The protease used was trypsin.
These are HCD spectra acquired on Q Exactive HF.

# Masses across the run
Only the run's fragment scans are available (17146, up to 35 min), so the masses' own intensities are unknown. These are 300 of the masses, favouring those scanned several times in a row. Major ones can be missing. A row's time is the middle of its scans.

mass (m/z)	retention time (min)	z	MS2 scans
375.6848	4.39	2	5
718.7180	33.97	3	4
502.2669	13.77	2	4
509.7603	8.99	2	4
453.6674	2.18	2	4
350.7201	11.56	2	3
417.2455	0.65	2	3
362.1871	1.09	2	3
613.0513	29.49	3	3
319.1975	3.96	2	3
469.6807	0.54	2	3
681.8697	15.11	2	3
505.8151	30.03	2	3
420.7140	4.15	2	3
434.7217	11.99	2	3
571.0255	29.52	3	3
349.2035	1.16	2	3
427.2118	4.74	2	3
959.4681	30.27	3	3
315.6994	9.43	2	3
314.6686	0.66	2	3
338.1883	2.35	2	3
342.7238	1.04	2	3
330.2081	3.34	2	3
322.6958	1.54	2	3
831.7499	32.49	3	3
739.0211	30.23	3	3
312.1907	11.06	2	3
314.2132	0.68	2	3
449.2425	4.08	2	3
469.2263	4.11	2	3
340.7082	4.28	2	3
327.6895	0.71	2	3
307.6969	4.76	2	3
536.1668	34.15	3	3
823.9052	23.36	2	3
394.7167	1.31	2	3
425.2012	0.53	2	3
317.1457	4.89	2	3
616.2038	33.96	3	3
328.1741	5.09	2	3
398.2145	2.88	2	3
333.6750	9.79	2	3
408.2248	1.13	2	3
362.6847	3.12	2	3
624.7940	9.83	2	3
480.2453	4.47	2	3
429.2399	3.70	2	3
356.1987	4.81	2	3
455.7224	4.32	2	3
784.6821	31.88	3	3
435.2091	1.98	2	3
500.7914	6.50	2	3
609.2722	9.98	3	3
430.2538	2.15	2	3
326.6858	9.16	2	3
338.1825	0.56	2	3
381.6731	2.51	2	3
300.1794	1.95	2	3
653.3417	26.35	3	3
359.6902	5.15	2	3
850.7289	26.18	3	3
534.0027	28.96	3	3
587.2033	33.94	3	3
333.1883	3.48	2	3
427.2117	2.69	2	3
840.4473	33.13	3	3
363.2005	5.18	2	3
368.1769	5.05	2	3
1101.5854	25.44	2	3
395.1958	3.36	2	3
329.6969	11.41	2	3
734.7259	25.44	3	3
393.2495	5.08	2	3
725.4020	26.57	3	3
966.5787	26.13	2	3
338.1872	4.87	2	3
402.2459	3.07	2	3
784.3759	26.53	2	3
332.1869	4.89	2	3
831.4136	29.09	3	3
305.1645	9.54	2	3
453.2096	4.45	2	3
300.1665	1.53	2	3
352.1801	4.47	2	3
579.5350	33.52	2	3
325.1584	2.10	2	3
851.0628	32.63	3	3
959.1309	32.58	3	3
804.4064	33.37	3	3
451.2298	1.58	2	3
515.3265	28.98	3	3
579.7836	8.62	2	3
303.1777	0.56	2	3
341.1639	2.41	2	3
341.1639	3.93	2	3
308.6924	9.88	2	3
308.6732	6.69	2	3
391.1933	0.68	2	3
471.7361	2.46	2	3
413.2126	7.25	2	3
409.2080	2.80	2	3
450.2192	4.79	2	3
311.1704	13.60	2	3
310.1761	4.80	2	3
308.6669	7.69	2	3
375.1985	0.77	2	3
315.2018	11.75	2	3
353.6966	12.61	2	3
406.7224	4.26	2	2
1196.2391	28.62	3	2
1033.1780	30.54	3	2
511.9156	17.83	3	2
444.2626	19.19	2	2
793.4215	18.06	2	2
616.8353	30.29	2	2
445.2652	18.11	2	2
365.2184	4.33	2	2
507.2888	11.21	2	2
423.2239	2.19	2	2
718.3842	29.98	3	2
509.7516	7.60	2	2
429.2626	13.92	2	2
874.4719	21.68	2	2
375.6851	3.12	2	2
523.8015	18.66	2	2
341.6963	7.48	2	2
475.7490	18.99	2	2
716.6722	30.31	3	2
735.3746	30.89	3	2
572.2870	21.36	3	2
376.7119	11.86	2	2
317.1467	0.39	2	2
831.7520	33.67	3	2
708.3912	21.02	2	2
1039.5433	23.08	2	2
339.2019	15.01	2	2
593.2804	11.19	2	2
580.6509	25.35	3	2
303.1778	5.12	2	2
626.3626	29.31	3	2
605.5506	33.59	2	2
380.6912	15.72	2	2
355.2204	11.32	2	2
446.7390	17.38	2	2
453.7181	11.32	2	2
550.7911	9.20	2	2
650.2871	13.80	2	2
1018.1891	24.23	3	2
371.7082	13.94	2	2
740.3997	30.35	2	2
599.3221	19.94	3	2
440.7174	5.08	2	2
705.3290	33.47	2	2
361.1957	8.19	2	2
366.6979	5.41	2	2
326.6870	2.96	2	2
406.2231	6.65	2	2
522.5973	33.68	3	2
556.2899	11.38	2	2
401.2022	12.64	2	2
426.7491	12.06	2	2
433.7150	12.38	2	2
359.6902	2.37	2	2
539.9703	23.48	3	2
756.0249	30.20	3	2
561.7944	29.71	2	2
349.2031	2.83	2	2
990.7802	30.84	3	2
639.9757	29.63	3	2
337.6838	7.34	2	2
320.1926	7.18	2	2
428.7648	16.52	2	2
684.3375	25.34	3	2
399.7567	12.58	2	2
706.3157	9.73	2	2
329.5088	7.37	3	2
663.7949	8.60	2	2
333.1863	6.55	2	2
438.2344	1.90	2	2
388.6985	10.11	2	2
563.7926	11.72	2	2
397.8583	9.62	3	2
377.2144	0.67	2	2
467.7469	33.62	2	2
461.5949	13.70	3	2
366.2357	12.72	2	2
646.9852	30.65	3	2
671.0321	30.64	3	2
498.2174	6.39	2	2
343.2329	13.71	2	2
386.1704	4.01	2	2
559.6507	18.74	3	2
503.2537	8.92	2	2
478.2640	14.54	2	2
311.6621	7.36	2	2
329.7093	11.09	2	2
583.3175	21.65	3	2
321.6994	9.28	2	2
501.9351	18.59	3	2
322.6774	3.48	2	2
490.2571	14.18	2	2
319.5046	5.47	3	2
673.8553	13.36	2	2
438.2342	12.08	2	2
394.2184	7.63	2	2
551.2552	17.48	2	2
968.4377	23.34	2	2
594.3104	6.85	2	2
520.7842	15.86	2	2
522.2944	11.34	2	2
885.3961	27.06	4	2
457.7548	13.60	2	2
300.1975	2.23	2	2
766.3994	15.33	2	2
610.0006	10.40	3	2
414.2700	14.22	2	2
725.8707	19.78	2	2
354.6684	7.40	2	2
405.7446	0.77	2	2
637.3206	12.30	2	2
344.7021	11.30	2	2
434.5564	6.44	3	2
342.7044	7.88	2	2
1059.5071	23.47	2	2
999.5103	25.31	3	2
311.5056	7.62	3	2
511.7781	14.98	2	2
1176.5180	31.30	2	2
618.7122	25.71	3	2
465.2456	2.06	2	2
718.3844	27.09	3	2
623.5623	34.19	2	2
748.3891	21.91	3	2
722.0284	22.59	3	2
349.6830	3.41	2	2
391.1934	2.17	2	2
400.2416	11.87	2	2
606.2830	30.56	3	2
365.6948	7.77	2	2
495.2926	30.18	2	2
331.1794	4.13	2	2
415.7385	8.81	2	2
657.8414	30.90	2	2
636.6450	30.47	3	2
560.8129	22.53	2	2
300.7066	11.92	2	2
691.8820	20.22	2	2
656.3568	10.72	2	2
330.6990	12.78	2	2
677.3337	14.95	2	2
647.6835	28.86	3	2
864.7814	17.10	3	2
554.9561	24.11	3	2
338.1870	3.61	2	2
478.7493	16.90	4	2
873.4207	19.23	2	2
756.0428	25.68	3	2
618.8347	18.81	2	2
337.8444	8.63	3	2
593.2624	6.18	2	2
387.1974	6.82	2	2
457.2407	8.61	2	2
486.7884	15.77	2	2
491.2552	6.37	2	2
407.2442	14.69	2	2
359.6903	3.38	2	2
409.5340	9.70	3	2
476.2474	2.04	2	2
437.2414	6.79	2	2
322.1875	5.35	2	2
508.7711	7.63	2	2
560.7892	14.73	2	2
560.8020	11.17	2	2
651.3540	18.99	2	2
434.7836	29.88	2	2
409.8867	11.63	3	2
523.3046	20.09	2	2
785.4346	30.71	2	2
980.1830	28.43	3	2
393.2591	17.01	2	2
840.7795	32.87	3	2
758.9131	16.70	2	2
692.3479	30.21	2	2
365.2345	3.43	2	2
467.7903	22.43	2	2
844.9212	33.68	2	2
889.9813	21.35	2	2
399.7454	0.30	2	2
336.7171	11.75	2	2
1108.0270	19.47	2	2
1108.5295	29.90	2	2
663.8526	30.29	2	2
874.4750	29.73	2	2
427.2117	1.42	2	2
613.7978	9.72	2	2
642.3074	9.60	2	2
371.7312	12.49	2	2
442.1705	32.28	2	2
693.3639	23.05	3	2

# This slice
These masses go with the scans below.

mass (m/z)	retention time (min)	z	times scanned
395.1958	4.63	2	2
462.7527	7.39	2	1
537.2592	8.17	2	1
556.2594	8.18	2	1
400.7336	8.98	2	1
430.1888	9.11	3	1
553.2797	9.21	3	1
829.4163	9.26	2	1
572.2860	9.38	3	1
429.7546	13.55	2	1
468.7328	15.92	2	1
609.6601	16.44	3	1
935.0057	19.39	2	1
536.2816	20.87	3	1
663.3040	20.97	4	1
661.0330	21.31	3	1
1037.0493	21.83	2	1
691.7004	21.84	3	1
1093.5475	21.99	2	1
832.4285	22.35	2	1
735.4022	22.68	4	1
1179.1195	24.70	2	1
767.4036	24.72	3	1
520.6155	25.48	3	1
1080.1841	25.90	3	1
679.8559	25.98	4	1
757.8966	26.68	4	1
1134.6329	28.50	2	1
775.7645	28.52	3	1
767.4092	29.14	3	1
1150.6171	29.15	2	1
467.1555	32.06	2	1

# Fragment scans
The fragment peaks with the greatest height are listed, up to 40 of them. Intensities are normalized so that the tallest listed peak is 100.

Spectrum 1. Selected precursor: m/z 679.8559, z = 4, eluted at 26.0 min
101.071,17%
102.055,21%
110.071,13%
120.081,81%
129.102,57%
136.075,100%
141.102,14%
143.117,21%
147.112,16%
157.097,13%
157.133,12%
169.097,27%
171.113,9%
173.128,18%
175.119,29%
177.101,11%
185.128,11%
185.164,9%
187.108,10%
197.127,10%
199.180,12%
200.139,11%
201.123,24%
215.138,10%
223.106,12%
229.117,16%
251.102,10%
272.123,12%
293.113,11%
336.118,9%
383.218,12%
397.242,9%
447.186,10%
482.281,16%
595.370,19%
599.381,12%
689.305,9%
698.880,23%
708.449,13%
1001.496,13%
Proposed peptides:
1. TPVVFNVEDYGVPAYDELIIVAHR (prob. 90%)
Assigned peaks: E immonium at 102.055, H immonium at 110.071, F immonium at 120.081, internal GV-CO at 129.102, Y immonium at 136.075, internal PA-CO at 141.102, internal GV at 157.097, internal PA at 169.097, a2 at 171.113, y1 at 175.119, internal PV at 197.127, internal VE-CO at 201.123, internal VE at 229.117, internal DYG at 336.118, y3 at 383.218, b4 at 397.242, internal PAYD at 447.186, y4 at 482.281, y5 at 595.370, y12(2+) at 698.880, y6 at 708.449, b9 at 1001.496

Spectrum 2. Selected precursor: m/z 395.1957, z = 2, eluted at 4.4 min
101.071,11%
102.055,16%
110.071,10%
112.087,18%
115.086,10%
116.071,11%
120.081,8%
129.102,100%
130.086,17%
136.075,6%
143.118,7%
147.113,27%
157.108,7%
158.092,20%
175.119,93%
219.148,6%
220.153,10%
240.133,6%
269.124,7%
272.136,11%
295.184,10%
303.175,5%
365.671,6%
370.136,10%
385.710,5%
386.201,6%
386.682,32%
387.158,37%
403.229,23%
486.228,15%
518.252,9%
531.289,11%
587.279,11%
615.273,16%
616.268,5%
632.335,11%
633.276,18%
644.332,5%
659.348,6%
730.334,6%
Proposed peptides: no confident match

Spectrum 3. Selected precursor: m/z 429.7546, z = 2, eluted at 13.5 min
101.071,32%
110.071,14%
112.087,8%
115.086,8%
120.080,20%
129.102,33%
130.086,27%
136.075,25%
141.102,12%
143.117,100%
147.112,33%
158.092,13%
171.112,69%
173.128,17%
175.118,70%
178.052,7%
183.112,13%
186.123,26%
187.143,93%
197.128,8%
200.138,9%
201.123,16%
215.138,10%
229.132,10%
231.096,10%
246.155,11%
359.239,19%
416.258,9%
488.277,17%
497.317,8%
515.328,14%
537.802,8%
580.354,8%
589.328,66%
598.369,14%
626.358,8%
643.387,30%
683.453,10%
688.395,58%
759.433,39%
Proposed peptides:
1. VAVTELAR (prob. 99%)
Assigned peaks: R-NH3 immonium at 112.087, a2 at 143.117, y1-NH3 at 158.092, b2 at 171.112, internal VT-CO at 173.128, y1 at 175.118, internal VT-H2O at 183.112, internal VT at 201.123, y2-NH3 at 229.132, internal TE at 231.096, y2 at 246.155, y3 at 359.239, y4 at 488.277, y5 at 589.328, y6 at 688.395, y7 at 759.433

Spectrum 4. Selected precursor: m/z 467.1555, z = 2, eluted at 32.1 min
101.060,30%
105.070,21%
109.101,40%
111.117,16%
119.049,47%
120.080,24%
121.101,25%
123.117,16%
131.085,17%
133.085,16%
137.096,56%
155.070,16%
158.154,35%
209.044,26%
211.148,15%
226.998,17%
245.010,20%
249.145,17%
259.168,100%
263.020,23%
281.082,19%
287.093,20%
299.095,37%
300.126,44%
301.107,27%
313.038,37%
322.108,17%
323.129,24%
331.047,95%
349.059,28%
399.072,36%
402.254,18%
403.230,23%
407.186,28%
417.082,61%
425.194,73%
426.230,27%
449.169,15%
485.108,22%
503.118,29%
Proposed peptides: unidentified

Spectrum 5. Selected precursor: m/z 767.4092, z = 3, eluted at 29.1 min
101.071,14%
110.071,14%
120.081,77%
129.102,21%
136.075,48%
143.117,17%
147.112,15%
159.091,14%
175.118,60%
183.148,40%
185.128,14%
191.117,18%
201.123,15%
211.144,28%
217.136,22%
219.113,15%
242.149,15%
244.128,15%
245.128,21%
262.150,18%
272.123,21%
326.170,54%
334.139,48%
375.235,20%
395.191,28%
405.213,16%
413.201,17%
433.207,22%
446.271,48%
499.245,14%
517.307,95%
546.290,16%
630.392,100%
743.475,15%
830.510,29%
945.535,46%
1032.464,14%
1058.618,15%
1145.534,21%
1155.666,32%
Proposed peptides:
1. AFDVLQQDDLPLDSLLAAISR (prob. 99%)
Assigned peaks: Q immonium at 101.071, F immonium at 120.081, y1 at 175.118, internal LP-CO at 183.148, internal LA at 185.128, a2 at 191.117, internal SL at 201.123, internal LP at 211.144, b2 at 219.113, internal LQ at 242.149, y2 at 262.150, internal DLP at 326.170, b3 at 334.139, y3 at 375.235, a4 at 405.213, internal PLDS at 413.201, b4 at 433.207, y4 at 446.271, y5 at 517.307, b5 at 546.290, y6 at 630.392, y7 at 743.475, y8 at 830.510, y9 at 945.535, b9 at 1032.464, y10 at 1058.618, b10 at 1145.534, y11 at 1155.666

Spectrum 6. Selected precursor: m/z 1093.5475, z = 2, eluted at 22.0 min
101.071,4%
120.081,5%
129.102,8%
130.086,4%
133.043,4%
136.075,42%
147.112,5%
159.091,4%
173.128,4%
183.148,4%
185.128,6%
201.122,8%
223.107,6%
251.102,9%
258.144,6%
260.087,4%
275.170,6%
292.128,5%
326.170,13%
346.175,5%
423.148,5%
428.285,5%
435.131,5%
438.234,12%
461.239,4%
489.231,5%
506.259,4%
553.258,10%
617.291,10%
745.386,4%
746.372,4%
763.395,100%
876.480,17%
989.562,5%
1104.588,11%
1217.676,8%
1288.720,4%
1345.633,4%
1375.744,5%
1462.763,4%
Proposed peptides:
1. ISYSGDTSSAIDIIPLDYQK (prob. 99%)
Assigned peaks: Q immonium at 101.071, y1-H2O at 129.102, y1-NH3 at 130.086, Y immonium at 136.075, y1 at 147.112, a2 at 173.128, internal AI at 185.128, b2 at 201.122, internal SY-CO at 223.107, internal SY at 251.102, y2-NH3 at 258.144, internal SGD at 260.087, y2 at 275.170, internal YQ at 292.128, internal PLD at 326.170, b3-H2O at 346.175, internal YSGD at 423.148, y3 at 438.234, internal PLDY at 489.231, y4 at 553.258, internal PLDYQ at 617.291, y6-H2O at 745.386, y6-NH3 at 746.372, y6 at 763.395, y7 at 876.480, y8 at 989.562, y9 at 1104.588, y10 at 1217.676, y11 at 1288.720, y12 at 1375.744, y13 at 1462.763

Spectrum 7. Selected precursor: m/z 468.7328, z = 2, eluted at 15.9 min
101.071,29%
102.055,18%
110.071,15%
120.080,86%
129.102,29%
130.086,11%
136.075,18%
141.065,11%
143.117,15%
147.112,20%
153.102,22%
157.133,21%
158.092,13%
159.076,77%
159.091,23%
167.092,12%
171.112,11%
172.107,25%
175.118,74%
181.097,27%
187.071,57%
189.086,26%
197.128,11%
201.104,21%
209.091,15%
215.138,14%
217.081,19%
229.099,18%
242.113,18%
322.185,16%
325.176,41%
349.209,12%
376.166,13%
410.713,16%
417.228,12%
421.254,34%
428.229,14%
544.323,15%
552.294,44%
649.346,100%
Proposed peptides:
1. DATPMFVR (prob. 99%)
Assigned peaks: F immonium at 120.080, y1-NH3 at 158.092, a2 at 159.076, y1 at 175.118, b2 at 187.071, internal PM-CO at 201.104, internal PM at 229.099, y5(2+) at 325.176, internal PMF at 376.166, y3 at 421.254, y4 at 552.294, y5 at 649.346

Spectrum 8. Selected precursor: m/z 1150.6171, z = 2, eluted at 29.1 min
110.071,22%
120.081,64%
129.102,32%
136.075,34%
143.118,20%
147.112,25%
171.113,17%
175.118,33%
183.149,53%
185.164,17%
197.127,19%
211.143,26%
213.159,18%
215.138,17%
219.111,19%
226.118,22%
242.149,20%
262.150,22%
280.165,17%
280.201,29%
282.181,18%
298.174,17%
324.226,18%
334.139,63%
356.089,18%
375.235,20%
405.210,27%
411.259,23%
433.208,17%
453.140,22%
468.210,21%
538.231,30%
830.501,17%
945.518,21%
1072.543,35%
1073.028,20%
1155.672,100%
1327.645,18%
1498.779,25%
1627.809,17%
Proposed peptides:
1. AFDVLQQDNLPLDSLLAAISR as its M+1 isotope (prob. 75%)
2. AFDVLQQDDLPLDSLLAAISR (prob. 15%)
Assigned peaks (first sequence): F immonium at 120.081, y1 at 175.118, b2 at 219.111, y2 at 262.150, internal LPL at 324.226, b3 at 334.139, y3 at 375.235, a4 at 405.210, b4 at 433.208, y8 at 830.501, y11 at 1155.672

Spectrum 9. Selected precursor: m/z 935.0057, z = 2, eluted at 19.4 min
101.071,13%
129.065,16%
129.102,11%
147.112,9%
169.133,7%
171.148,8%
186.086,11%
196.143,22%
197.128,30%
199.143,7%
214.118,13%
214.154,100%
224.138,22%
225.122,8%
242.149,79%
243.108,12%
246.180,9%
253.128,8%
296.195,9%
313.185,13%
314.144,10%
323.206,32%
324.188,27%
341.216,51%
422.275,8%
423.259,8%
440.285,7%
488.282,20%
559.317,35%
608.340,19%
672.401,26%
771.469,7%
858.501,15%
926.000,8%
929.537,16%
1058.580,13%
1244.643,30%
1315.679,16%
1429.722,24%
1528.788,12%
Proposed peptides:
1. QIVVNAGEEASVIANQVK (prob. 99%)
Assigned peaks: a1 at 101.071, internal AG at 129.065, y1-H2O at 129.102, y1 at 147.112, internal VV-CO at 171.148, internal NA at 186.086, internal VV at 199.143, internal VN at 214.118, a2 at 214.154, b2-H2O at 224.138, b2-NH3 at 225.122, b2 at 242.149, internal NQ at 243.108, y2 at 246.180, internal VVN at 313.185, internal ANQ at 314.144, b3-H2O at 323.206, b3-NH3 at 324.188, b3 at 341.216, b4-H2O at 422.275, b4-NH3 at 423.259, b4 at 440.285, y4 at 488.282, y5 at 559.317, b6-NH3 at 608.340, y6 at 672.401, y7 at 771.469, y8 at 858.501, precursor-H2O(2+) at 926.000, y9 at 929.537, y10 at 1058.580, y12 at 1244.643, y13 at 1315.679, y14 at 1429.722, y15 at 1528.788

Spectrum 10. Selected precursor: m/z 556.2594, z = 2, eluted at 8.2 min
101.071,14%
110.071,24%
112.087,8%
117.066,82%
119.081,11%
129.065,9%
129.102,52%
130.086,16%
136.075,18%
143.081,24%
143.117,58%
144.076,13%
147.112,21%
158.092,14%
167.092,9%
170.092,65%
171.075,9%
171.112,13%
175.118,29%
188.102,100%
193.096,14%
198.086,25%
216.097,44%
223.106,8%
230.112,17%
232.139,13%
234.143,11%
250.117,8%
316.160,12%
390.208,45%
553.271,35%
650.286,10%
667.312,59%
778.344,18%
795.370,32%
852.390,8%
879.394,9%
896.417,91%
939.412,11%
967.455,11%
Proposed peptides:
1. (+57.02)-SATQNYGTGR (prob. 85%)
Assigned peaks: Q immonium at 101.071, R-NH3 immonium at 112.087, a1 at 117.066, Y immonium at 136.075, y1-NH3 at 158.092, y1 at 175.118, a2 at 188.102, b2-H2O at 198.086, b2 at 216.097, internal TQ at 230.112, y2 at 232.139, y3-NH3 at 316.160, y4 at 390.208, y5 at 553.271, y6-NH3 at 650.286, y6 at 667.312, y7-NH3 at 778.344, y7 at 795.370, y8-NH3 at 879.394, y8 at 896.417, y9 at 967.455

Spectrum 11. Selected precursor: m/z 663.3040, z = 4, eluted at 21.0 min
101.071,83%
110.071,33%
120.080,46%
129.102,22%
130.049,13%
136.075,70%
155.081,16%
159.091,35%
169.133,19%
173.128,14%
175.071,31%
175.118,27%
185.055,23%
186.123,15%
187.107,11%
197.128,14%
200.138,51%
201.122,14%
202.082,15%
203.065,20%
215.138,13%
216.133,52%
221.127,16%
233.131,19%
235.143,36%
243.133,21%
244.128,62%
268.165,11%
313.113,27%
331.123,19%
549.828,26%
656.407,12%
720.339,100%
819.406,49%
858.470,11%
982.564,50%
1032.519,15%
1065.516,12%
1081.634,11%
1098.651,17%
Proposed peptides:
1. DSQYVSDWWHQSVNVVGSYHTR (prob. 90%)
Assigned peaks: Q immonium at 101.071, H immonium at 110.071, Y immonium at 136.075, W immonium at 159.091, a2 at 175.071, y1 at 175.118, b2-H2O at 185.055, b2 at 203.065, internal VGS at 244.128, b3-H2O at 313.113, b3 at 331.123, y6 at 720.339, y7 at 819.406, y9 at 1032.519

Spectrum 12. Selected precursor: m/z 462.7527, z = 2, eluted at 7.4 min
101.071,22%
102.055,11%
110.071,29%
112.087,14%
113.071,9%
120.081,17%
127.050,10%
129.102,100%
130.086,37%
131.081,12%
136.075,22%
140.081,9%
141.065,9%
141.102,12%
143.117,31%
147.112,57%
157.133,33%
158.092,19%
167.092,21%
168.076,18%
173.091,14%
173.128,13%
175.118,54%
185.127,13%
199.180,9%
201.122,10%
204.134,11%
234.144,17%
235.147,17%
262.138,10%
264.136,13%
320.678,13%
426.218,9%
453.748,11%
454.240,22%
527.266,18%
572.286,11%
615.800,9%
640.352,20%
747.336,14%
Proposed peptides:
1. QGVLTH(+57.02)GR (prob. 65%)
Assigned peaks: a1 at 101.071, H immonium at 110.071, R-NH3 immonium at 112.087, a2 at 158.092, b2-H2O at 168.076, y1 at 175.118, y4(2+) at 264.136, y5(2+) at 320.678, y3 at 426.218, precursor-H2O(2+) at 453.748, precursor-NH3(2+) at 454.240, y4 at 527.266, y5 at 640.352

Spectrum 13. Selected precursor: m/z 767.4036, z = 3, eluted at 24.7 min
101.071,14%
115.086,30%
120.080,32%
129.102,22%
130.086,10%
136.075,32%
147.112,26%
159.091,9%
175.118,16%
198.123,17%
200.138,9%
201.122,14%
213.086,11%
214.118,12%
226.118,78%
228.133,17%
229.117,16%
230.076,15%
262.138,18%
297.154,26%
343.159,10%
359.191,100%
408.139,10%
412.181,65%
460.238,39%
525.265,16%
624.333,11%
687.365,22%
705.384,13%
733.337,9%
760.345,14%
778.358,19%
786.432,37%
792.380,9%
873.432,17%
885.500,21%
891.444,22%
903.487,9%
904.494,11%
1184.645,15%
Proposed peptides:
1. VGTYEDLIPQADLVVNLTPDK (prob. 98%)
Assigned peaks: Q immonium at 101.071, a2 at 129.102, y1-NH3 at 130.086, Y immonium at 136.075, y1 at 147.112, internal PQ-CO at 198.123, internal NL-CO at 200.138, internal DL-CO at 201.122, internal PD at 213.086, internal VN at 214.118, internal PQ at 226.118, internal NL at 228.133, internal DL at 229.117, y2 at 262.138, internal PQA at 297.154, y3 at 359.191, internal YED at 408.139, internal PQAD at 412.181, y4 at 460.238, internal PQADL at 525.265, internal PQADLV at 624.333, y6 at 687.365, y13(2+) at 705.384, b7-H2O at 760.345, b7 at 778.358, y7 at 786.432, b8-H2O at 873.432, y8 at 885.500, b8 at 891.444, y11 at 1184.645

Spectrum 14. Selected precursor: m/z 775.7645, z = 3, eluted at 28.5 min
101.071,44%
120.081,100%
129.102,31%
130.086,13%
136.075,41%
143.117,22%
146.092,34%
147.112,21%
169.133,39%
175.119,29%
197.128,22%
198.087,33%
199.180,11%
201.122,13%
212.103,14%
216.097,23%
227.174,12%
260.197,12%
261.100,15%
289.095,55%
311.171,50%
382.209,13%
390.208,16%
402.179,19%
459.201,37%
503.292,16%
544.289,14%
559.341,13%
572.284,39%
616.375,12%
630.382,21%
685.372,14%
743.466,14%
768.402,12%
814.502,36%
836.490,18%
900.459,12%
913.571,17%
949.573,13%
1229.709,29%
Proposed peptides:
1. (+57.02)-AC(+57.02)IGIITNPVNTTVAIAAEVLK (prob. 90%)
Assigned peaks: a1 at 101.071, y1-H2O at 129.102, y1-NH3 at 130.086, y1 at 147.112, internal PV-CO at 169.133, internal PV at 197.128, internal TN-H2O at 198.087, internal II-CO at 199.180, internal TV at 201.122, internal NP at 212.103, internal TN at 216.097, internal II at 227.174, y2 at 260.197, a2 at 261.100, b2 at 289.095, internal NPV at 311.171, b3 at 402.179, b4 at 459.201, a5 at 544.289, y5 at 559.341, b5 at 572.284, y6 at 630.382, b6 at 685.372, y7 at 743.466, b7-H2O at 768.402, y8 at 814.502, b8 at 900.459, y9 at 913.571, y12 at 1229.709

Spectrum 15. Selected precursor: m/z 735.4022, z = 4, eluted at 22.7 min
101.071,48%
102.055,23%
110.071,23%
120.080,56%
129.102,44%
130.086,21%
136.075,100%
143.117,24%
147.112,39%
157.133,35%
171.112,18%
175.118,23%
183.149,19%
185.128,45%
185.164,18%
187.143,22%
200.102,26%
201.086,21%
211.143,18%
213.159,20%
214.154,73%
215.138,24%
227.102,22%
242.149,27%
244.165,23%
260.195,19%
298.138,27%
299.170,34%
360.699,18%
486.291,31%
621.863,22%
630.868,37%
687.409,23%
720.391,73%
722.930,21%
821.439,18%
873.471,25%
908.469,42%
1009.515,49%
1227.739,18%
Proposed peptides:
1. LAESHKPLVATLLAEDAALSSTPEAYLK (prob. 90%)
Assigned peaks: E immonium at 102.055, H immonium at 110.071, y1-H2O at 129.102, y1-NH3 at 130.086, Y immonium at 136.075, internal VA-CO at 143.117, y1 at 147.112, a2 at 157.133, internal VA at 171.112, internal PL-CO at 183.149, b2 at 185.128, internal LV-CO at 185.164, internal TL-CO at 187.143, internal AE at 201.086, internal PL at 211.143, internal LV at 213.159, internal TL at 215.138, internal PE at 227.102, y2 at 260.195, internal PEA at 298.138, y6(2+) at 360.699, b12-H2O(2+) at 621.863, b12(2+) at 630.868, b13(2+) at 687.409, y6 at 720.391, b14(2+) at 722.930, y7 at 821.439, y8 at 908.469

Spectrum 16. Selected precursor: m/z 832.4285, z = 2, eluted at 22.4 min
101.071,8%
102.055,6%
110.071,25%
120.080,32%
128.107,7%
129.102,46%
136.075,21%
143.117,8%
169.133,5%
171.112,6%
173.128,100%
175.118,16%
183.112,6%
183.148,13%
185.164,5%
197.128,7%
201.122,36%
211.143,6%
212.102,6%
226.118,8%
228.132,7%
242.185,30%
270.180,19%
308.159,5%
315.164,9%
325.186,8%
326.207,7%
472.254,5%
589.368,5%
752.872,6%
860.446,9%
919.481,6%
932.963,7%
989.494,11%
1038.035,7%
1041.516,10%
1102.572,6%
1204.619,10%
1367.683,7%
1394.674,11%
Proposed peptides:
1. (+57.02)-VLYEIEGVSEELAR (prob. 35%)
Assigned peaks: E immonium at 102.055, a1 at 129.102, Y immonium at 136.075, y1 at 175.118, a2 at 242.185, b2 at 270.180, y8 at 860.446, y9 at 989.494, y10 at 1102.572, y12 at 1394.674

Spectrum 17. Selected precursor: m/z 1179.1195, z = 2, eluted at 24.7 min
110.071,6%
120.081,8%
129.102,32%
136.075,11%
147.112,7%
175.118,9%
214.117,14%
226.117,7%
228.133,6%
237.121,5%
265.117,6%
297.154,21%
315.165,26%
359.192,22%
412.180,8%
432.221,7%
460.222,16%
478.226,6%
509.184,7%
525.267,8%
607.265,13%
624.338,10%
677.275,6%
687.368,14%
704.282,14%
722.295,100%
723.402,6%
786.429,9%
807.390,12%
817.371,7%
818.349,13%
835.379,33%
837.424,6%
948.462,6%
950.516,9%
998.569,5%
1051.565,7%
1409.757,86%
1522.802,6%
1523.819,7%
Proposed peptides:
1. (+57.02)-VGTYEDLIPQADLVVNLTPDK (prob. 30%)
Assigned peaks: a1 at 129.102, Y immonium at 136.075, y1 at 147.112, b2 at 214.117, internal PQ at 226.117, internal NL at 228.133, internal TY-CO at 237.121, internal TY at 265.117, b3-H2O at 297.154, b3 at 315.165, y3 at 359.192, internal PQAD at 412.180, b4-H2O at 460.222, b4 at 478.226, internal TYED at 509.184, internal PQADL at 525.267, b5 at 607.265, y6 at 687.368, b6-H2O at 704.282, b6 at 722.295, y7 at 786.429, b7-H2O at 817.371, b7 at 835.379, b8 at 948.462, y13 at 1409.757

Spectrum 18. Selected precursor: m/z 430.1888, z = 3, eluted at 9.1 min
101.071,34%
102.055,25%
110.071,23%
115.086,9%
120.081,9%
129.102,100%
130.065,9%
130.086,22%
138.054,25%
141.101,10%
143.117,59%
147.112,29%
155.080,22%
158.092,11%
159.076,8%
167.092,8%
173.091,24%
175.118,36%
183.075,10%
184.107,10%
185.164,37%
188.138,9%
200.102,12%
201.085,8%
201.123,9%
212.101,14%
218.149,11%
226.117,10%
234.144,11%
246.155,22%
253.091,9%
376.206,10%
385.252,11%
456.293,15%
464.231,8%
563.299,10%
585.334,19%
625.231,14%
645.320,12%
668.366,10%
Proposed peptides:
1. TFHDPSQDDAR (prob. 60%)
Assigned peaks: Q immonium at 101.071, H immonium at 110.071, F immonium at 120.081, y1-NH3 at 158.092, y1 at 175.118, y2 at 246.155

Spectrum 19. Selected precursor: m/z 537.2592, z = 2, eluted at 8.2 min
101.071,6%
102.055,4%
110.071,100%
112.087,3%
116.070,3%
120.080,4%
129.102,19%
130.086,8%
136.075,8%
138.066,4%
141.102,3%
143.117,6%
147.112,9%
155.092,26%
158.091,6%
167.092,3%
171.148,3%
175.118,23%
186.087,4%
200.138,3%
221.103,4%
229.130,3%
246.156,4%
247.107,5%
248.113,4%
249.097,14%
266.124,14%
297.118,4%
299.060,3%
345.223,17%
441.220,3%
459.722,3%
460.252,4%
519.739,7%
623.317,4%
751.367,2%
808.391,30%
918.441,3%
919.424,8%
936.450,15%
Proposed peptides:
1. HQGQYDVAR (prob. 99%)
Assigned peaks: Q immonium at 101.071, H immonium at 110.071, R-NH3 immonium at 112.087, Y immonium at 136.075, y1-NH3 at 158.091, y1 at 175.118, internal QG at 186.087, y2-NH3 at 229.130, y2 at 246.156, b2-H2O at 248.113, b2-NH3 at 249.097, b2 at 266.124, y3 at 345.223, y8-H2O(2+) at 459.722, y4 at 460.252, y5 at 623.317, y6 at 751.367, y7 at 808.391, y8-H2O at 918.441, y8-NH3 at 919.424, y8 at 936.450

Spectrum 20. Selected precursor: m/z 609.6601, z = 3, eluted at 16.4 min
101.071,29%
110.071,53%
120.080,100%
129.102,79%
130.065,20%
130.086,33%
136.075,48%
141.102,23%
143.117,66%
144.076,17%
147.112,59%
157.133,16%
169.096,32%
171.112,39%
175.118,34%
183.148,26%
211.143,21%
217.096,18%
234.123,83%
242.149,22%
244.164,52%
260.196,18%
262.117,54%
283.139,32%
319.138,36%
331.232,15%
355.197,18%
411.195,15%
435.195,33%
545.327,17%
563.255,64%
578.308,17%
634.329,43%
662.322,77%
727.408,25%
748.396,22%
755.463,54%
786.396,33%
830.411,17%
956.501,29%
Proposed peptides:
1. RYDQVPANQPIVDALK (prob. 99%)
Assigned peaks: Q immonium at 101.071, y1-H2O at 129.102, y1-NH3 at 130.086, Y immonium at 136.075, y1 at 147.112, y2 at 260.196, internal PAN at 283.139, y3 at 331.232, internal PANQ at 411.195, b3 at 435.195, y5 at 545.327, b4 at 563.255, a5 at 634.329, b5 at 662.322, y7 at 755.463, b7 at 830.411

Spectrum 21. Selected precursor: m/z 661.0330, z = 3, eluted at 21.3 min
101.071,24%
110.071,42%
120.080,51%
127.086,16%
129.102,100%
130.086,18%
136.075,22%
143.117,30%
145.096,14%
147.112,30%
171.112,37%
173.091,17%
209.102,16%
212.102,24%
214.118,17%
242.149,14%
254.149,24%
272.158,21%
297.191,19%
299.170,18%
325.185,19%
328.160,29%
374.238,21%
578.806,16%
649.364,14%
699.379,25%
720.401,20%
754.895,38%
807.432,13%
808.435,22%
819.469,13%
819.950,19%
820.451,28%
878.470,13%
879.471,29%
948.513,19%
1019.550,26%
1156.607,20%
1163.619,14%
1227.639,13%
Proposed peptides:
1. LGTALQGLAHAEVAFQGGLK (prob. 99%)
Assigned peaks: Q immonium at 101.071, H immonium at 110.071, F immonium at 120.080, y1-H2O at 129.102, y1-NH3 at 130.086, a2 at 143.117, internal TA-CO at 145.096, y1 at 147.112, b2 at 171.112, internal TA at 173.091, internal AH at 209.102, internal LQ at 242.149, b3-H2O at 254.149, b3 at 272.158, internal LQG at 299.170, y6(2+) at 325.185, y4 at 374.238, y11(2+) at 578.806, y6 at 649.364, y14(2+) at 699.379, y7 at 720.401, y15-NH3(2+) at 754.895, y8 at 819.469, y16(2+) at 819.950, y16(2+)+i at 820.451, y9 at 948.513, y10 at 1019.550, y11 at 1156.607, y12 at 1227.639

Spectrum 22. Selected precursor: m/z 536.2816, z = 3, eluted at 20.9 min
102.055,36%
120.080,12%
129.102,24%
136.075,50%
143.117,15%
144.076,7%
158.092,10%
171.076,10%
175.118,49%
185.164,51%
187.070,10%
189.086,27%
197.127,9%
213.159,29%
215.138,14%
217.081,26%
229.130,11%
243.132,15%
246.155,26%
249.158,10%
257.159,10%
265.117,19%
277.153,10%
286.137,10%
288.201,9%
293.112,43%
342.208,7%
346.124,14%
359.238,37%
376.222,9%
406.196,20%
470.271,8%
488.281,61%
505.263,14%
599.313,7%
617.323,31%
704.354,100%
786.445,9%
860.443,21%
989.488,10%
Proposed peptides:
1. VLYEIEGVSEELAR (prob. 99%)
Assigned peaks: E immonium at 102.055, Y immonium at 136.075, y1-NH3 at 158.092, y1 at 175.118, a2 at 185.164, internal EG at 187.070, internal SE-CO at 189.086, b2 at 213.159, internal EI-CO at 215.138, internal SE at 217.081, y2-NH3 at 229.130, internal EI at 243.132, y2 at 246.155, internal LY-CO at 249.158, internal YE-CO at 265.117, internal LY at 277.153, internal EGV at 286.137, internal YE at 293.112, y3-NH3 at 342.208, internal SEE at 346.124, y3 at 359.238, b3 at 376.222, internal LYE at 406.196, y4-H2O at 470.271, y4 at 488.281, b4 at 505.263, y5-H2O at 599.313, y5 at 617.323, y6 at 704.354, y8 at 860.443, y9 at 989.488

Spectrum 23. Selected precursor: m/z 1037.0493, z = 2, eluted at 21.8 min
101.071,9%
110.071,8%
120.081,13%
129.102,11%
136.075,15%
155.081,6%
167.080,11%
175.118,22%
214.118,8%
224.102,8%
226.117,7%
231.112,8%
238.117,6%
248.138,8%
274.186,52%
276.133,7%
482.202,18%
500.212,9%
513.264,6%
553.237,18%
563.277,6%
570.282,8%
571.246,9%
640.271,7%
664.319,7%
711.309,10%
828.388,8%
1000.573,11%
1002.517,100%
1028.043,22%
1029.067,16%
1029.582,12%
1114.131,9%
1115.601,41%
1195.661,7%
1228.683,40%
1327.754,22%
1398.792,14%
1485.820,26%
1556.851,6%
Proposed peptides:
1. QFGPSASAVILPQLTSSDVR (prob. 99%)
Assigned peaks: a1 at 101.071, F immonium at 120.081, internal GP at 155.081, y1 at 175.118, internal PQ at 226.117, a2 at 248.138, y2 at 274.186, b2 at 276.133, b5-NH3 at 500.212, internal PSASAV at 513.264, y5 at 563.277, b6-NH3 at 571.246, y6 at 664.319, b9-NH3 at 828.388, y9 at 1002.517, precursor-H2O(2+) at 1028.043, y10 at 1115.601, y11 at 1228.683, y12 at 1327.754, y13 at 1398.792, y14 at 1485.820, y15 at 1556.851

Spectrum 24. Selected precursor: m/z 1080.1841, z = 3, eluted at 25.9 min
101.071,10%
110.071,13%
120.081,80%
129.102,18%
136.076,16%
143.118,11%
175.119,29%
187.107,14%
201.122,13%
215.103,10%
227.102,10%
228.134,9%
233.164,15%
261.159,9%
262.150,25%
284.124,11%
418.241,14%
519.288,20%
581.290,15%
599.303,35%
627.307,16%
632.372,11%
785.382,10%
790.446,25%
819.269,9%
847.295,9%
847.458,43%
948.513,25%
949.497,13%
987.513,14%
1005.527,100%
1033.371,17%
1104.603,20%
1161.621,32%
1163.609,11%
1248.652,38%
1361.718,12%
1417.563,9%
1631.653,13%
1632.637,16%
Proposed peptides:
1. TTGPEIWEDTDGDVDVFISGVGTGGTLTGVSR (prob. 99%)
Assigned peaks: F immonium at 120.081, y1 at 175.119, internal VS at 187.107, internal IS at 201.122, internal DV at 215.103, internal PE at 227.102, internal FI-CO at 233.164, internal FI at 261.159, y2 at 262.150, internal GPE at 284.124, y4 at 418.241, y5 at 519.288, b6-H2O at 581.290, b6 at 599.303, y6 at 632.372, b7 at 785.382, y8 at 790.446, y9 at 847.458, y10 at 948.513, y11-H2O at 987.513, y11 at 1005.527, y12 at 1104.603, y13 at 1161.621, y14 at 1248.652, y15 at 1361.718, b13 at 1417.563, b15 at 1631.653

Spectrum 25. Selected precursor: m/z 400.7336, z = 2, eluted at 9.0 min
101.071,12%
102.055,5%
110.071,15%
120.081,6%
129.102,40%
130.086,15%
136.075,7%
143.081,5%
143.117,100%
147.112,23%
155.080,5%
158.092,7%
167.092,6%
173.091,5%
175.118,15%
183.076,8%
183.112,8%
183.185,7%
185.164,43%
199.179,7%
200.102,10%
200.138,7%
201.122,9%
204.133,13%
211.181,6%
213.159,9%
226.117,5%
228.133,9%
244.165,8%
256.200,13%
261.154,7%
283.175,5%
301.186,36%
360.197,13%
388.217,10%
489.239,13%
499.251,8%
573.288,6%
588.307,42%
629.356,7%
Proposed peptides:
1. VIVEQGR (prob. 75%)
2. VLVEGQR (prob. 15%)
Assigned peaks (first sequence): Q immonium at 101.071, E immonium at 102.055, y1-NH3 at 158.092, y1 at 175.118, a2 at 185.164, b2 at 213.159, y3 at 360.197, y4 at 489.239, y5 at 588.307

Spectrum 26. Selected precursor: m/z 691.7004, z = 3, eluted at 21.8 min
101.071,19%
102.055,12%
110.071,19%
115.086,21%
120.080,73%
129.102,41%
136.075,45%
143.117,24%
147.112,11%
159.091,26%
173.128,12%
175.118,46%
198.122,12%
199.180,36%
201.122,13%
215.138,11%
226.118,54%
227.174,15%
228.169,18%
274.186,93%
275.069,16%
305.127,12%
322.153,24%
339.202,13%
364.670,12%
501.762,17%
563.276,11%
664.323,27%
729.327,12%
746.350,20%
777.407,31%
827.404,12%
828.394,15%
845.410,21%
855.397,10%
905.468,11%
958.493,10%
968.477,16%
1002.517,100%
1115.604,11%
Same neutral mass as scan 23, at another charge and at about the same time. The peaks in common include scan 23's y1, y2, y5, y6, y9 and y10.
Proposed peptides:
1. QFGPSASAVILPQLTSSDVR (prob. 99%)
Assigned peaks: a1 at 101.071, F immonium at 120.080, y1 at 175.118, internal PQ-CO at 198.122, internal IL-CO at 199.180, internal LT at 215.138, internal PQ at 226.118, internal IL at 227.174, y2 at 274.186, internal LPQ at 339.202, y9(2+) at 501.762, y5 at 563.276, y6 at 664.323, b8 at 746.350, y7 at 777.407, b9-H2O at 827.404, b9 at 845.410, y8 at 905.468, b10 at 958.493, y9 at 1002.517, y10 at 1115.604

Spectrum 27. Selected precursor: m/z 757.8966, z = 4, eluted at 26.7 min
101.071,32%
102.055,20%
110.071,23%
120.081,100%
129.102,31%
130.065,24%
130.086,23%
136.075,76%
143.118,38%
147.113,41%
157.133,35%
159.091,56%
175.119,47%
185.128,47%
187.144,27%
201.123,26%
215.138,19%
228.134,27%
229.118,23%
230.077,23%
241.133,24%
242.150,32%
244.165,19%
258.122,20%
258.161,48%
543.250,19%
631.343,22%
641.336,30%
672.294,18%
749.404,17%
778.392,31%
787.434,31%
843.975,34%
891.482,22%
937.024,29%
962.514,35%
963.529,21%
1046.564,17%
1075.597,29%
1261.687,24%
Proposed peptides:
1. WVEEGAIDNAASVIALQWLALHHESLR (prob. 90%)
Assigned peaks: Q immonium at 101.071, E immonium at 102.055, H immonium at 110.071, W immonium at 159.091, y1 at 175.119, internal GAI at 242.150, a2 at 258.161, y10(2+) at 631.343, y5 at 641.336, b6 at 672.294, y6 at 778.392, y13(2+) at 787.434, y14(2+) at 843.975, y7 at 891.482, y16(2+) at 937.024, y8 at 962.514, y17-H2O(2+) at 963.529, y9 at 1075.597, y10 at 1261.687

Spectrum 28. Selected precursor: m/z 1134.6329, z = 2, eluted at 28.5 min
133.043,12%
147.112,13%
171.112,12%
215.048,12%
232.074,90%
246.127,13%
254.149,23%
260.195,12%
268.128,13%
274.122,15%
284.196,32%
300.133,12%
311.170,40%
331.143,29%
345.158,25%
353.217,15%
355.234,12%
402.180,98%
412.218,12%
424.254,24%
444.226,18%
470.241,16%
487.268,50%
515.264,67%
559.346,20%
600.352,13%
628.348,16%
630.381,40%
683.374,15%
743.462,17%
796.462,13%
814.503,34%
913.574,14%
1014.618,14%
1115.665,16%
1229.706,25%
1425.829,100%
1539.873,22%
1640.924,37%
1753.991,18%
Against scan 14, this peptide measures about 57.02 Da lighter. Shared peaks include that scan's y1, y2, y5, y6, y7, y8, y9 and y12. Moved by the same mass: that scan's b2 to 232.074, b3 to 345.158, b4 to 402.180, b5 to 515.264, b6 to 628.348.
Proposed peptides:
1. AC(+57.02)IGIITNPVNTTVAIAAEVLK (prob. 99%)
Assigned peaks: C(cam) immonium at 133.043, y1 at 147.112, internal IG at 171.112, b2 at 232.074, internal C(+57.02)I-CO at 246.127, y2 at 260.195, internal C(+57.02)I at 274.122, internal IGI at 284.196, internal NPV at 311.170, internal C(+57.02)IG at 331.143, b3 at 345.158, internal VAIA at 355.234, b4 at 402.180, internal TNPV at 412.218, internal C(+57.02)IGI at 444.226, a5 at 487.268, b5 at 515.264, y5 at 559.346, a6 at 600.352, b6 at 628.348, y6 at 630.381, y7 at 743.462, y8 at 814.503, y9 at 913.574, y10 at 1014.618, y11 at 1115.665, y12 at 1229.706, y14 at 1425.829, y15 at 1539.873, y16 at 1640.924, y17 at 1753.991

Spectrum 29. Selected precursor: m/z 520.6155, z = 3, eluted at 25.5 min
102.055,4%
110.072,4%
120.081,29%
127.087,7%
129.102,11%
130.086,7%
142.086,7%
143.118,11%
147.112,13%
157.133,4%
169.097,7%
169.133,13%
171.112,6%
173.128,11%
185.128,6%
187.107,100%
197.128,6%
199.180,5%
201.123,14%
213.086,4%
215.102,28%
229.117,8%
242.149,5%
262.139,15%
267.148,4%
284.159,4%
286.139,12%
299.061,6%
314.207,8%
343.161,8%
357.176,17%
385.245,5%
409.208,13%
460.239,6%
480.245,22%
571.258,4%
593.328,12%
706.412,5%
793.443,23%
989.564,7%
Proposed peptides:
1. DVAGIDPVSLIAFDK (prob. 99%)
Assigned peaks: F immonium at 120.081, y1-H2O at 129.102, y1-NH3 at 130.086, internal VA-CO at 143.118, y1 at 147.112, internal IA-CO at 157.133, internal PV-CO at 169.133, internal VA at 171.112, internal SL-CO at 173.128, internal IA at 185.128, a2 at 187.107, internal PV at 197.128, internal SL at 201.123, internal DP at 213.086, b2 at 215.102, internal ID at 229.117, internal AGI at 242.149, y2 at 262.139, internal PVS at 284.159, b3 at 286.139, internal SLI at 314.207, b4 at 343.161, internal AGID at 357.176, internal SLIA at 385.245, y3 at 409.208, y4 at 480.245, y5 at 593.328, y6 at 706.412, y7 at 793.443, y9 at 989.564

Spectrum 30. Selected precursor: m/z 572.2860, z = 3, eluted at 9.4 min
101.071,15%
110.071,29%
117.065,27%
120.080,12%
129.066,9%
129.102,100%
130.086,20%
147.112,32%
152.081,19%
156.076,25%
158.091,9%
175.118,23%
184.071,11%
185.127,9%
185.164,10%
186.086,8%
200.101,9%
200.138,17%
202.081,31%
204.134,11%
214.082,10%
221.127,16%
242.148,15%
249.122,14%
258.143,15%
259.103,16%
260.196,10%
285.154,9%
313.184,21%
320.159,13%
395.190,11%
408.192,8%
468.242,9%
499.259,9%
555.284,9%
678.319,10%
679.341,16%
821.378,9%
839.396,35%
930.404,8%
Proposed peptides:
1. (+57.02)-SGGVTFAAKPQDHSQK (prob. 40%)
Assigned peaks: Q immonium at 101.071, H immonium at 110.071, a1 at 117.065, F immonium at 120.080, y1-H2O at 129.102, y1-NH3 at 130.086, y1 at 147.112, b2-H2O at 184.071, b2 at 202.081, y2-NH3 at 258.143, b3 at 259.103, internal TFA at 320.159, y4 at 499.259, y10(2+) at 555.284, y12(2+) at 679.341, y7-H2O at 821.378, y7 at 839.396

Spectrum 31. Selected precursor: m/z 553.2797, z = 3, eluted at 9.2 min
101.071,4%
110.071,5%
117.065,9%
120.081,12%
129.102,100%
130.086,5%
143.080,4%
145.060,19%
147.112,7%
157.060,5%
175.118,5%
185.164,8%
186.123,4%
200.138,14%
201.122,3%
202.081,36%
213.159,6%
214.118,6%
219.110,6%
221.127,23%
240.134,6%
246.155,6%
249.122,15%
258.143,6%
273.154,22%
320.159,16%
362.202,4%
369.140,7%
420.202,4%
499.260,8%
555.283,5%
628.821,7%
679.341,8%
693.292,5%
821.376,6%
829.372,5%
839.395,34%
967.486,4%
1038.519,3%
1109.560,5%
Proposed peptides:
1. SGGVTFAAKPQDHSQK (prob. 99%)
Assigned peaks: Q immonium at 101.071, H immonium at 110.071, a2 at 117.065, F immonium at 120.081, y1-H2O at 129.102, y1-NH3 at 130.086, internal AA at 143.080, b2 at 145.060, y1 at 147.112, internal AK at 200.138, internal VT at 201.122, b3 at 202.081, internal GGV at 214.118, internal FA at 219.110, internal TF-CO at 221.127, internal TF at 249.122, y2-NH3 at 258.143, internal TFA at 320.159, y3 at 362.202, y7(2+) at 420.202, y4 at 499.260, y10(2+) at 555.283, y11(2+) at 628.821, y12(2+) at 679.341, internal PQDHSQ at 693.292, y7-H2O at 821.376, y7 at 839.395, y8 at 967.486, y9 at 1038.519, y10 at 1109.560

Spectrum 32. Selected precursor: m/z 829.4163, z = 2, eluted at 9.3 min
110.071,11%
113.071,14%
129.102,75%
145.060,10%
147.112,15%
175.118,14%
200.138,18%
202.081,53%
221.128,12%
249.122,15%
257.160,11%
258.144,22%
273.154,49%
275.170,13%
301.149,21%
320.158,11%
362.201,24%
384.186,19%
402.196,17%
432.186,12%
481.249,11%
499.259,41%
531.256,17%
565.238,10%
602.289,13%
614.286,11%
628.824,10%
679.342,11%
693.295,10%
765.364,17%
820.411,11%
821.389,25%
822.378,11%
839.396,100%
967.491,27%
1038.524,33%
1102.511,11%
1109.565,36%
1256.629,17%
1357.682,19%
The same neutral mass as scan 31, in a different charge state and at about the same time. The peaks in common include scan 31's y3, y4, y7, y8, y9, y10, y11(2+) and y12(2+).
Proposed peptides:
1. SGGVTFAAKPQDHSQK (prob. 99%)
Assigned peaks: H immonium at 110.071, y1-H2O at 129.102, b2 at 145.060, y1 at 147.112, internal AK at 200.138, b3 at 202.081, internal TF-CO at 221.128, internal TF at 249.122, y2-H2O at 257.160, y2-NH3 at 258.144, a4 at 273.154, y2 at 275.170, b4 at 301.149, internal TFA at 320.158, y3 at 362.201, b5-H2O at 384.186, b5 at 402.196, y4-H2O at 481.249, y4 at 499.259, b6-H2O at 531.256, b7-H2O at 602.289, y5 at 614.286, y11(2+) at 628.824, y12(2+) at 679.342, internal PQDHSQ at 693.295, precursor-H2O(2+) at 820.411, y7-H2O at 821.389, y7-NH3 at 822.378, y7 at 839.396, y8 at 967.491, y9 at 1038.524, y10 at 1109.565, y11 at 1256.629, y12 at 1357.682

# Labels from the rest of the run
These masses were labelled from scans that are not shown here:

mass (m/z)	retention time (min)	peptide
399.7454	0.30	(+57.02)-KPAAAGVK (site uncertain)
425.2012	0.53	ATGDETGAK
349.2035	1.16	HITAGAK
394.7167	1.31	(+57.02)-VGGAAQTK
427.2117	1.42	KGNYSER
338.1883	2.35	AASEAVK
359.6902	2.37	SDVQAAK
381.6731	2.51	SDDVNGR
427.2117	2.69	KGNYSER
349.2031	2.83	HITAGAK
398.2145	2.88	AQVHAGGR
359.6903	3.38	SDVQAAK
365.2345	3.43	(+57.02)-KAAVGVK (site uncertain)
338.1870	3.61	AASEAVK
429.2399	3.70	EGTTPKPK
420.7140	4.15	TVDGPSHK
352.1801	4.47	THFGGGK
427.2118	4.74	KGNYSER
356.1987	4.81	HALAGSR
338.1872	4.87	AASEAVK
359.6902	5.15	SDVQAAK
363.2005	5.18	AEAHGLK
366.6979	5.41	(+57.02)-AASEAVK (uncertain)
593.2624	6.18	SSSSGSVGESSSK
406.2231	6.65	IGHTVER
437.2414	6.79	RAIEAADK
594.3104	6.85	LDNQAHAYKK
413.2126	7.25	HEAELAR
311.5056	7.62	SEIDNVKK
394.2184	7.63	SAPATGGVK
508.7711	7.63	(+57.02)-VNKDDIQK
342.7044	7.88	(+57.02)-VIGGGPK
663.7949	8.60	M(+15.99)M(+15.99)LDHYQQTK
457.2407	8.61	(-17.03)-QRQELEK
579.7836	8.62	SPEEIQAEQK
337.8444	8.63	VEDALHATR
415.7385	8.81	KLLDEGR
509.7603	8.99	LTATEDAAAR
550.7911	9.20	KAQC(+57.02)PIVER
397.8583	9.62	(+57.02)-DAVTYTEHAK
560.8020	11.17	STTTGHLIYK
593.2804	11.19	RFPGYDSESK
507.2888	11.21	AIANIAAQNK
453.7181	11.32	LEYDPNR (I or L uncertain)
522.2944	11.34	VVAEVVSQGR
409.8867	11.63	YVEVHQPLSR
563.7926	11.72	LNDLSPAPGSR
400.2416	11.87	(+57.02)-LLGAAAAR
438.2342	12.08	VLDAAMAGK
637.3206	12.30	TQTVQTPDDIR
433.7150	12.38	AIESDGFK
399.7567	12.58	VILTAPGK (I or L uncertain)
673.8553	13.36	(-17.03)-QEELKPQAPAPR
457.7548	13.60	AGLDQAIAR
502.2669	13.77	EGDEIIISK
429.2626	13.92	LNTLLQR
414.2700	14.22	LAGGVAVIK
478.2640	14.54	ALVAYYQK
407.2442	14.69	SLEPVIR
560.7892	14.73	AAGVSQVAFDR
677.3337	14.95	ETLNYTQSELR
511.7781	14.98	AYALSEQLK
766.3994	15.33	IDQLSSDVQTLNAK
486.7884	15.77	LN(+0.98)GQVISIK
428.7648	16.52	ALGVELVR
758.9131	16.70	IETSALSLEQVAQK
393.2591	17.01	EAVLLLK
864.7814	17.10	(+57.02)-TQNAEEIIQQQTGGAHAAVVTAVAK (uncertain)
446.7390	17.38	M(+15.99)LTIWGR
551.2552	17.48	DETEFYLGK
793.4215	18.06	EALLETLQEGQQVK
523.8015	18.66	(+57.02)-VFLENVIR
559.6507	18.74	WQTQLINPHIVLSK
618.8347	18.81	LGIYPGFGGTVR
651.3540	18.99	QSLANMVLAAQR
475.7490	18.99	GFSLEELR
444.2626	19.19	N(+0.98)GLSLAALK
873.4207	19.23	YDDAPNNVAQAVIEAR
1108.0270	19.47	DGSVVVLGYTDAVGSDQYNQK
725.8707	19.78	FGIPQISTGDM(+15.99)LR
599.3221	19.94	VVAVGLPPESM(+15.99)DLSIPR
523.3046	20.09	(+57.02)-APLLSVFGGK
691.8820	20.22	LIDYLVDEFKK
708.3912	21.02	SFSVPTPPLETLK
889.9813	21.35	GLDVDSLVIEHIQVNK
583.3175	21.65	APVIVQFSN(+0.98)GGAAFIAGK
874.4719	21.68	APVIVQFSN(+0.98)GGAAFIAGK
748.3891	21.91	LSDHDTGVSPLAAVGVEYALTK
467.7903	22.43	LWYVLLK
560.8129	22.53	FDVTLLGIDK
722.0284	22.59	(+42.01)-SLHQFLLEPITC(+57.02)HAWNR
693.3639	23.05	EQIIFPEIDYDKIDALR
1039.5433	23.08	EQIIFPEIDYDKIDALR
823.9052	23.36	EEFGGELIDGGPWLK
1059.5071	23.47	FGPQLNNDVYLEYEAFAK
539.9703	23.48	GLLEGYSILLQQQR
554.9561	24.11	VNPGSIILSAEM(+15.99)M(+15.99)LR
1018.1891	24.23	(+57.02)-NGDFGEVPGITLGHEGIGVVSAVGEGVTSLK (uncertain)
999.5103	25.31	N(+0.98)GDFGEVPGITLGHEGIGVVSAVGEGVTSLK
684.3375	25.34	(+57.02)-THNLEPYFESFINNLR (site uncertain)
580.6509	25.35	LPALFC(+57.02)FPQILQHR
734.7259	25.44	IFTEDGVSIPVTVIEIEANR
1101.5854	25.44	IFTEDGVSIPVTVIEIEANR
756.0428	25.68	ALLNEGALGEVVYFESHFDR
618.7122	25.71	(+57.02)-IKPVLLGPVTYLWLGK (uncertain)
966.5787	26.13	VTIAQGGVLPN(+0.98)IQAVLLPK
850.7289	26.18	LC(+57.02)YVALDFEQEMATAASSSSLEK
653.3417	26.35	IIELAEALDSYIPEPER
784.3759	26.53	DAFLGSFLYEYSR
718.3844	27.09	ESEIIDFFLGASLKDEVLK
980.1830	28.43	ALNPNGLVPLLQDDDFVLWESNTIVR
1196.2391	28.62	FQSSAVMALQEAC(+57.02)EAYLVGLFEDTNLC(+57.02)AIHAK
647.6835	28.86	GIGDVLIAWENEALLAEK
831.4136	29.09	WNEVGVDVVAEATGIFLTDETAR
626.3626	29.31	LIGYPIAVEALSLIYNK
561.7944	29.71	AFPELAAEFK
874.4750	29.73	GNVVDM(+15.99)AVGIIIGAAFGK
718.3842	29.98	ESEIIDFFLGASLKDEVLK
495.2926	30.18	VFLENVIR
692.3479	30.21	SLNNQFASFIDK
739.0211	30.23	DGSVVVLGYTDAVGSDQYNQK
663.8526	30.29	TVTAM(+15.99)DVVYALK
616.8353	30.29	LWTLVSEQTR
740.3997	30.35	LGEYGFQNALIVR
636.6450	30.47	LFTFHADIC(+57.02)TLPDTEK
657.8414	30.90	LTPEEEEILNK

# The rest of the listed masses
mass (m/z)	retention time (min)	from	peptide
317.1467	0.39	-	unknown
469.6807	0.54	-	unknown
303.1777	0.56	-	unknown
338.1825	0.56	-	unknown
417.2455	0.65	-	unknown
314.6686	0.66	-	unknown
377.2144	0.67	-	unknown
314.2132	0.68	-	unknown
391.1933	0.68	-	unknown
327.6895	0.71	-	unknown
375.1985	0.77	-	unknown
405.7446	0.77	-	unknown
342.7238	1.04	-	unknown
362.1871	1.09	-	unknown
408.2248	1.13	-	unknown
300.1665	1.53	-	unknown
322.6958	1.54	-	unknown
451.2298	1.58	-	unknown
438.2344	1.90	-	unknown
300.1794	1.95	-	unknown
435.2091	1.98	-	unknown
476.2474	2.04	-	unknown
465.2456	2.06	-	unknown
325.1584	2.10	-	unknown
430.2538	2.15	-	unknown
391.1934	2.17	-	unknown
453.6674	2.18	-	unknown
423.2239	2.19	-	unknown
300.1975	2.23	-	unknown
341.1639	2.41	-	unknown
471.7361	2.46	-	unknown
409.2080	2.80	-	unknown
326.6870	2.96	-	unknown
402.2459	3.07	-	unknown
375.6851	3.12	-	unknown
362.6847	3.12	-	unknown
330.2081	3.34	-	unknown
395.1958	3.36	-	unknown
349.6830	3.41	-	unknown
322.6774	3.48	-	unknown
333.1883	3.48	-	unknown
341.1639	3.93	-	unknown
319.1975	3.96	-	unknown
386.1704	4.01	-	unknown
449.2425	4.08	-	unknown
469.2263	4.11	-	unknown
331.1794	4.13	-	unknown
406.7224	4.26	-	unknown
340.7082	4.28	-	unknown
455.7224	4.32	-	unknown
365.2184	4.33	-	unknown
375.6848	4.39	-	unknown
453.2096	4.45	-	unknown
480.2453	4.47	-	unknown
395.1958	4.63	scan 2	unknown
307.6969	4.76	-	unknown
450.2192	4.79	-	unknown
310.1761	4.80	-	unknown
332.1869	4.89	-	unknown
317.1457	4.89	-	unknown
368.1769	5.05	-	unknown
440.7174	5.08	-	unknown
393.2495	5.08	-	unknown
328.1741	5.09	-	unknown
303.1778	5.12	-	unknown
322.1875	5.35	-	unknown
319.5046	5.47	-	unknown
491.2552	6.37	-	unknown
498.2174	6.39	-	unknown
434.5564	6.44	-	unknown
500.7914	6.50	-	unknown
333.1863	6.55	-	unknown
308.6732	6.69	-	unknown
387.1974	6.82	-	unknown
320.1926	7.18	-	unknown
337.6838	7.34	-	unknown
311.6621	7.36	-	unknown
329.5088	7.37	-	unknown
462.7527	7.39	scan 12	QGVLTH(+57.02)GR (uncertain)
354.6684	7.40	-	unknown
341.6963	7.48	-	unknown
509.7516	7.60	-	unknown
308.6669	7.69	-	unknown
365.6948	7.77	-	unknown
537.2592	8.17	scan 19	HQGQYDVAR
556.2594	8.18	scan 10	(+57.02)-SATQNYGTGR
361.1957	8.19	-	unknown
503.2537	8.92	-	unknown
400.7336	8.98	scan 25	VIVEQGR (uncertain)
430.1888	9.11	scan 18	TFHDPSQDDAR (uncertain)
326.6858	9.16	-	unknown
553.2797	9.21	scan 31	SGGVTFAAKPQDHSQK
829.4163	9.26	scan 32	SGGVTFAAKPQDHSQK
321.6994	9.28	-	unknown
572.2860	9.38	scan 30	(+57.02)-SGGVTFAAKPQDHSQK (only a guess)
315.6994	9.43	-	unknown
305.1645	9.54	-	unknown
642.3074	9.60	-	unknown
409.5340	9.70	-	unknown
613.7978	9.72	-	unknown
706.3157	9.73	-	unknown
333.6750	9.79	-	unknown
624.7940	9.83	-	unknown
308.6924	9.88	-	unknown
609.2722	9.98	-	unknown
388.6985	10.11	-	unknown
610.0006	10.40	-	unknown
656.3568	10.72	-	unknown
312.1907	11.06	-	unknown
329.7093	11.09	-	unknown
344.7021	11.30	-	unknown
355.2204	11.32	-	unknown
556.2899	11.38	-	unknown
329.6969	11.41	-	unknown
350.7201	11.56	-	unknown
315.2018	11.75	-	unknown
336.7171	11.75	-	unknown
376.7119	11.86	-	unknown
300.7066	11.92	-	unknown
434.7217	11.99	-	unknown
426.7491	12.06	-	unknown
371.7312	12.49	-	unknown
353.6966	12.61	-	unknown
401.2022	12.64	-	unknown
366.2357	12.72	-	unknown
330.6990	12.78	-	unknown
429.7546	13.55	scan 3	VAVTELAR
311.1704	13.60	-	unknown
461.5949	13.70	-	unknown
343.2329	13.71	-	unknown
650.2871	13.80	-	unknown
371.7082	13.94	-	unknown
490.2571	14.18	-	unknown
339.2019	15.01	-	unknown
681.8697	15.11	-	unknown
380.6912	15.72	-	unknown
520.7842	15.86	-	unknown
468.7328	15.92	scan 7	DATPMFVR
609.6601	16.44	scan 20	RYDQVPANQPIVDALK
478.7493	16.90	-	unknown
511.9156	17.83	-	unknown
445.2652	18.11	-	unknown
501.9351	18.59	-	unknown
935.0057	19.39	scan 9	QIVVNAGEEASVIANQVK
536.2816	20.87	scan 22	VLYEIEGVSEELAR
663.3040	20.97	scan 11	DSQYVSDWWHQSVNVVGSYHTR
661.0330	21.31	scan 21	LGTALQGLAHAEVAFQGGLK
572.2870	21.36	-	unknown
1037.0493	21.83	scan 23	QFGPSASAVILPQLTSSDVR
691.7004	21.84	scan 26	QFGPSASAVILPQLTSSDVR
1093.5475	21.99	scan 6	ISYSGDTSSAIDIIPLDYQK
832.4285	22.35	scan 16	(+57.02)-VLYEIEGVSEELAR (only a guess)
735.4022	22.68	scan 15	LAESHKPLVATLLAEDAALSSTPEAYLK
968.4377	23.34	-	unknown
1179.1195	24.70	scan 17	(+57.02)-VGTYEDLIPQADLVVNLTPDK (only a guess)
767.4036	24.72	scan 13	VGTYEDLIPQADLVVNLTPDK
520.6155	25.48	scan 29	DVAGIDPVSLIAFDK
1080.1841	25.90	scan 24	TTGPEIWEDTDGDVDVFISGVGTGGTLTGVSR
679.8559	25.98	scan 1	TPVVFNVEDYGVPAYDELIIVAHR
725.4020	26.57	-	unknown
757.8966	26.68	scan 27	WVEEGAIDNAASVIALQWLALHHESLR
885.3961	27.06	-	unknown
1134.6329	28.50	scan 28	AC(+57.02)IGIITNPVNTTVAIAAEVLK
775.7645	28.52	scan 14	(+57.02)-AC(+57.02)IGIITNPVNTTVAIAAEVLK
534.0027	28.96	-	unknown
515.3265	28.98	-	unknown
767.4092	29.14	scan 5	AFDVLQQDDLPLDSLLAAISR
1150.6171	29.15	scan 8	AFDVLQQDNLPLDSLLAAISR as its M+1 isotope (uncertain)
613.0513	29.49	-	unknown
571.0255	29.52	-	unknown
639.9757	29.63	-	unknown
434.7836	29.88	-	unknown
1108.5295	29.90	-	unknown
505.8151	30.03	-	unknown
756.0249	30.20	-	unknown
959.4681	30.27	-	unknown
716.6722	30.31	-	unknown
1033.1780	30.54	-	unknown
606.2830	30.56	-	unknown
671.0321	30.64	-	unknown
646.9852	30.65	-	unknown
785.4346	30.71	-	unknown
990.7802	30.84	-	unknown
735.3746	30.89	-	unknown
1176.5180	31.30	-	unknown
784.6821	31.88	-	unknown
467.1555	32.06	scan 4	unknown
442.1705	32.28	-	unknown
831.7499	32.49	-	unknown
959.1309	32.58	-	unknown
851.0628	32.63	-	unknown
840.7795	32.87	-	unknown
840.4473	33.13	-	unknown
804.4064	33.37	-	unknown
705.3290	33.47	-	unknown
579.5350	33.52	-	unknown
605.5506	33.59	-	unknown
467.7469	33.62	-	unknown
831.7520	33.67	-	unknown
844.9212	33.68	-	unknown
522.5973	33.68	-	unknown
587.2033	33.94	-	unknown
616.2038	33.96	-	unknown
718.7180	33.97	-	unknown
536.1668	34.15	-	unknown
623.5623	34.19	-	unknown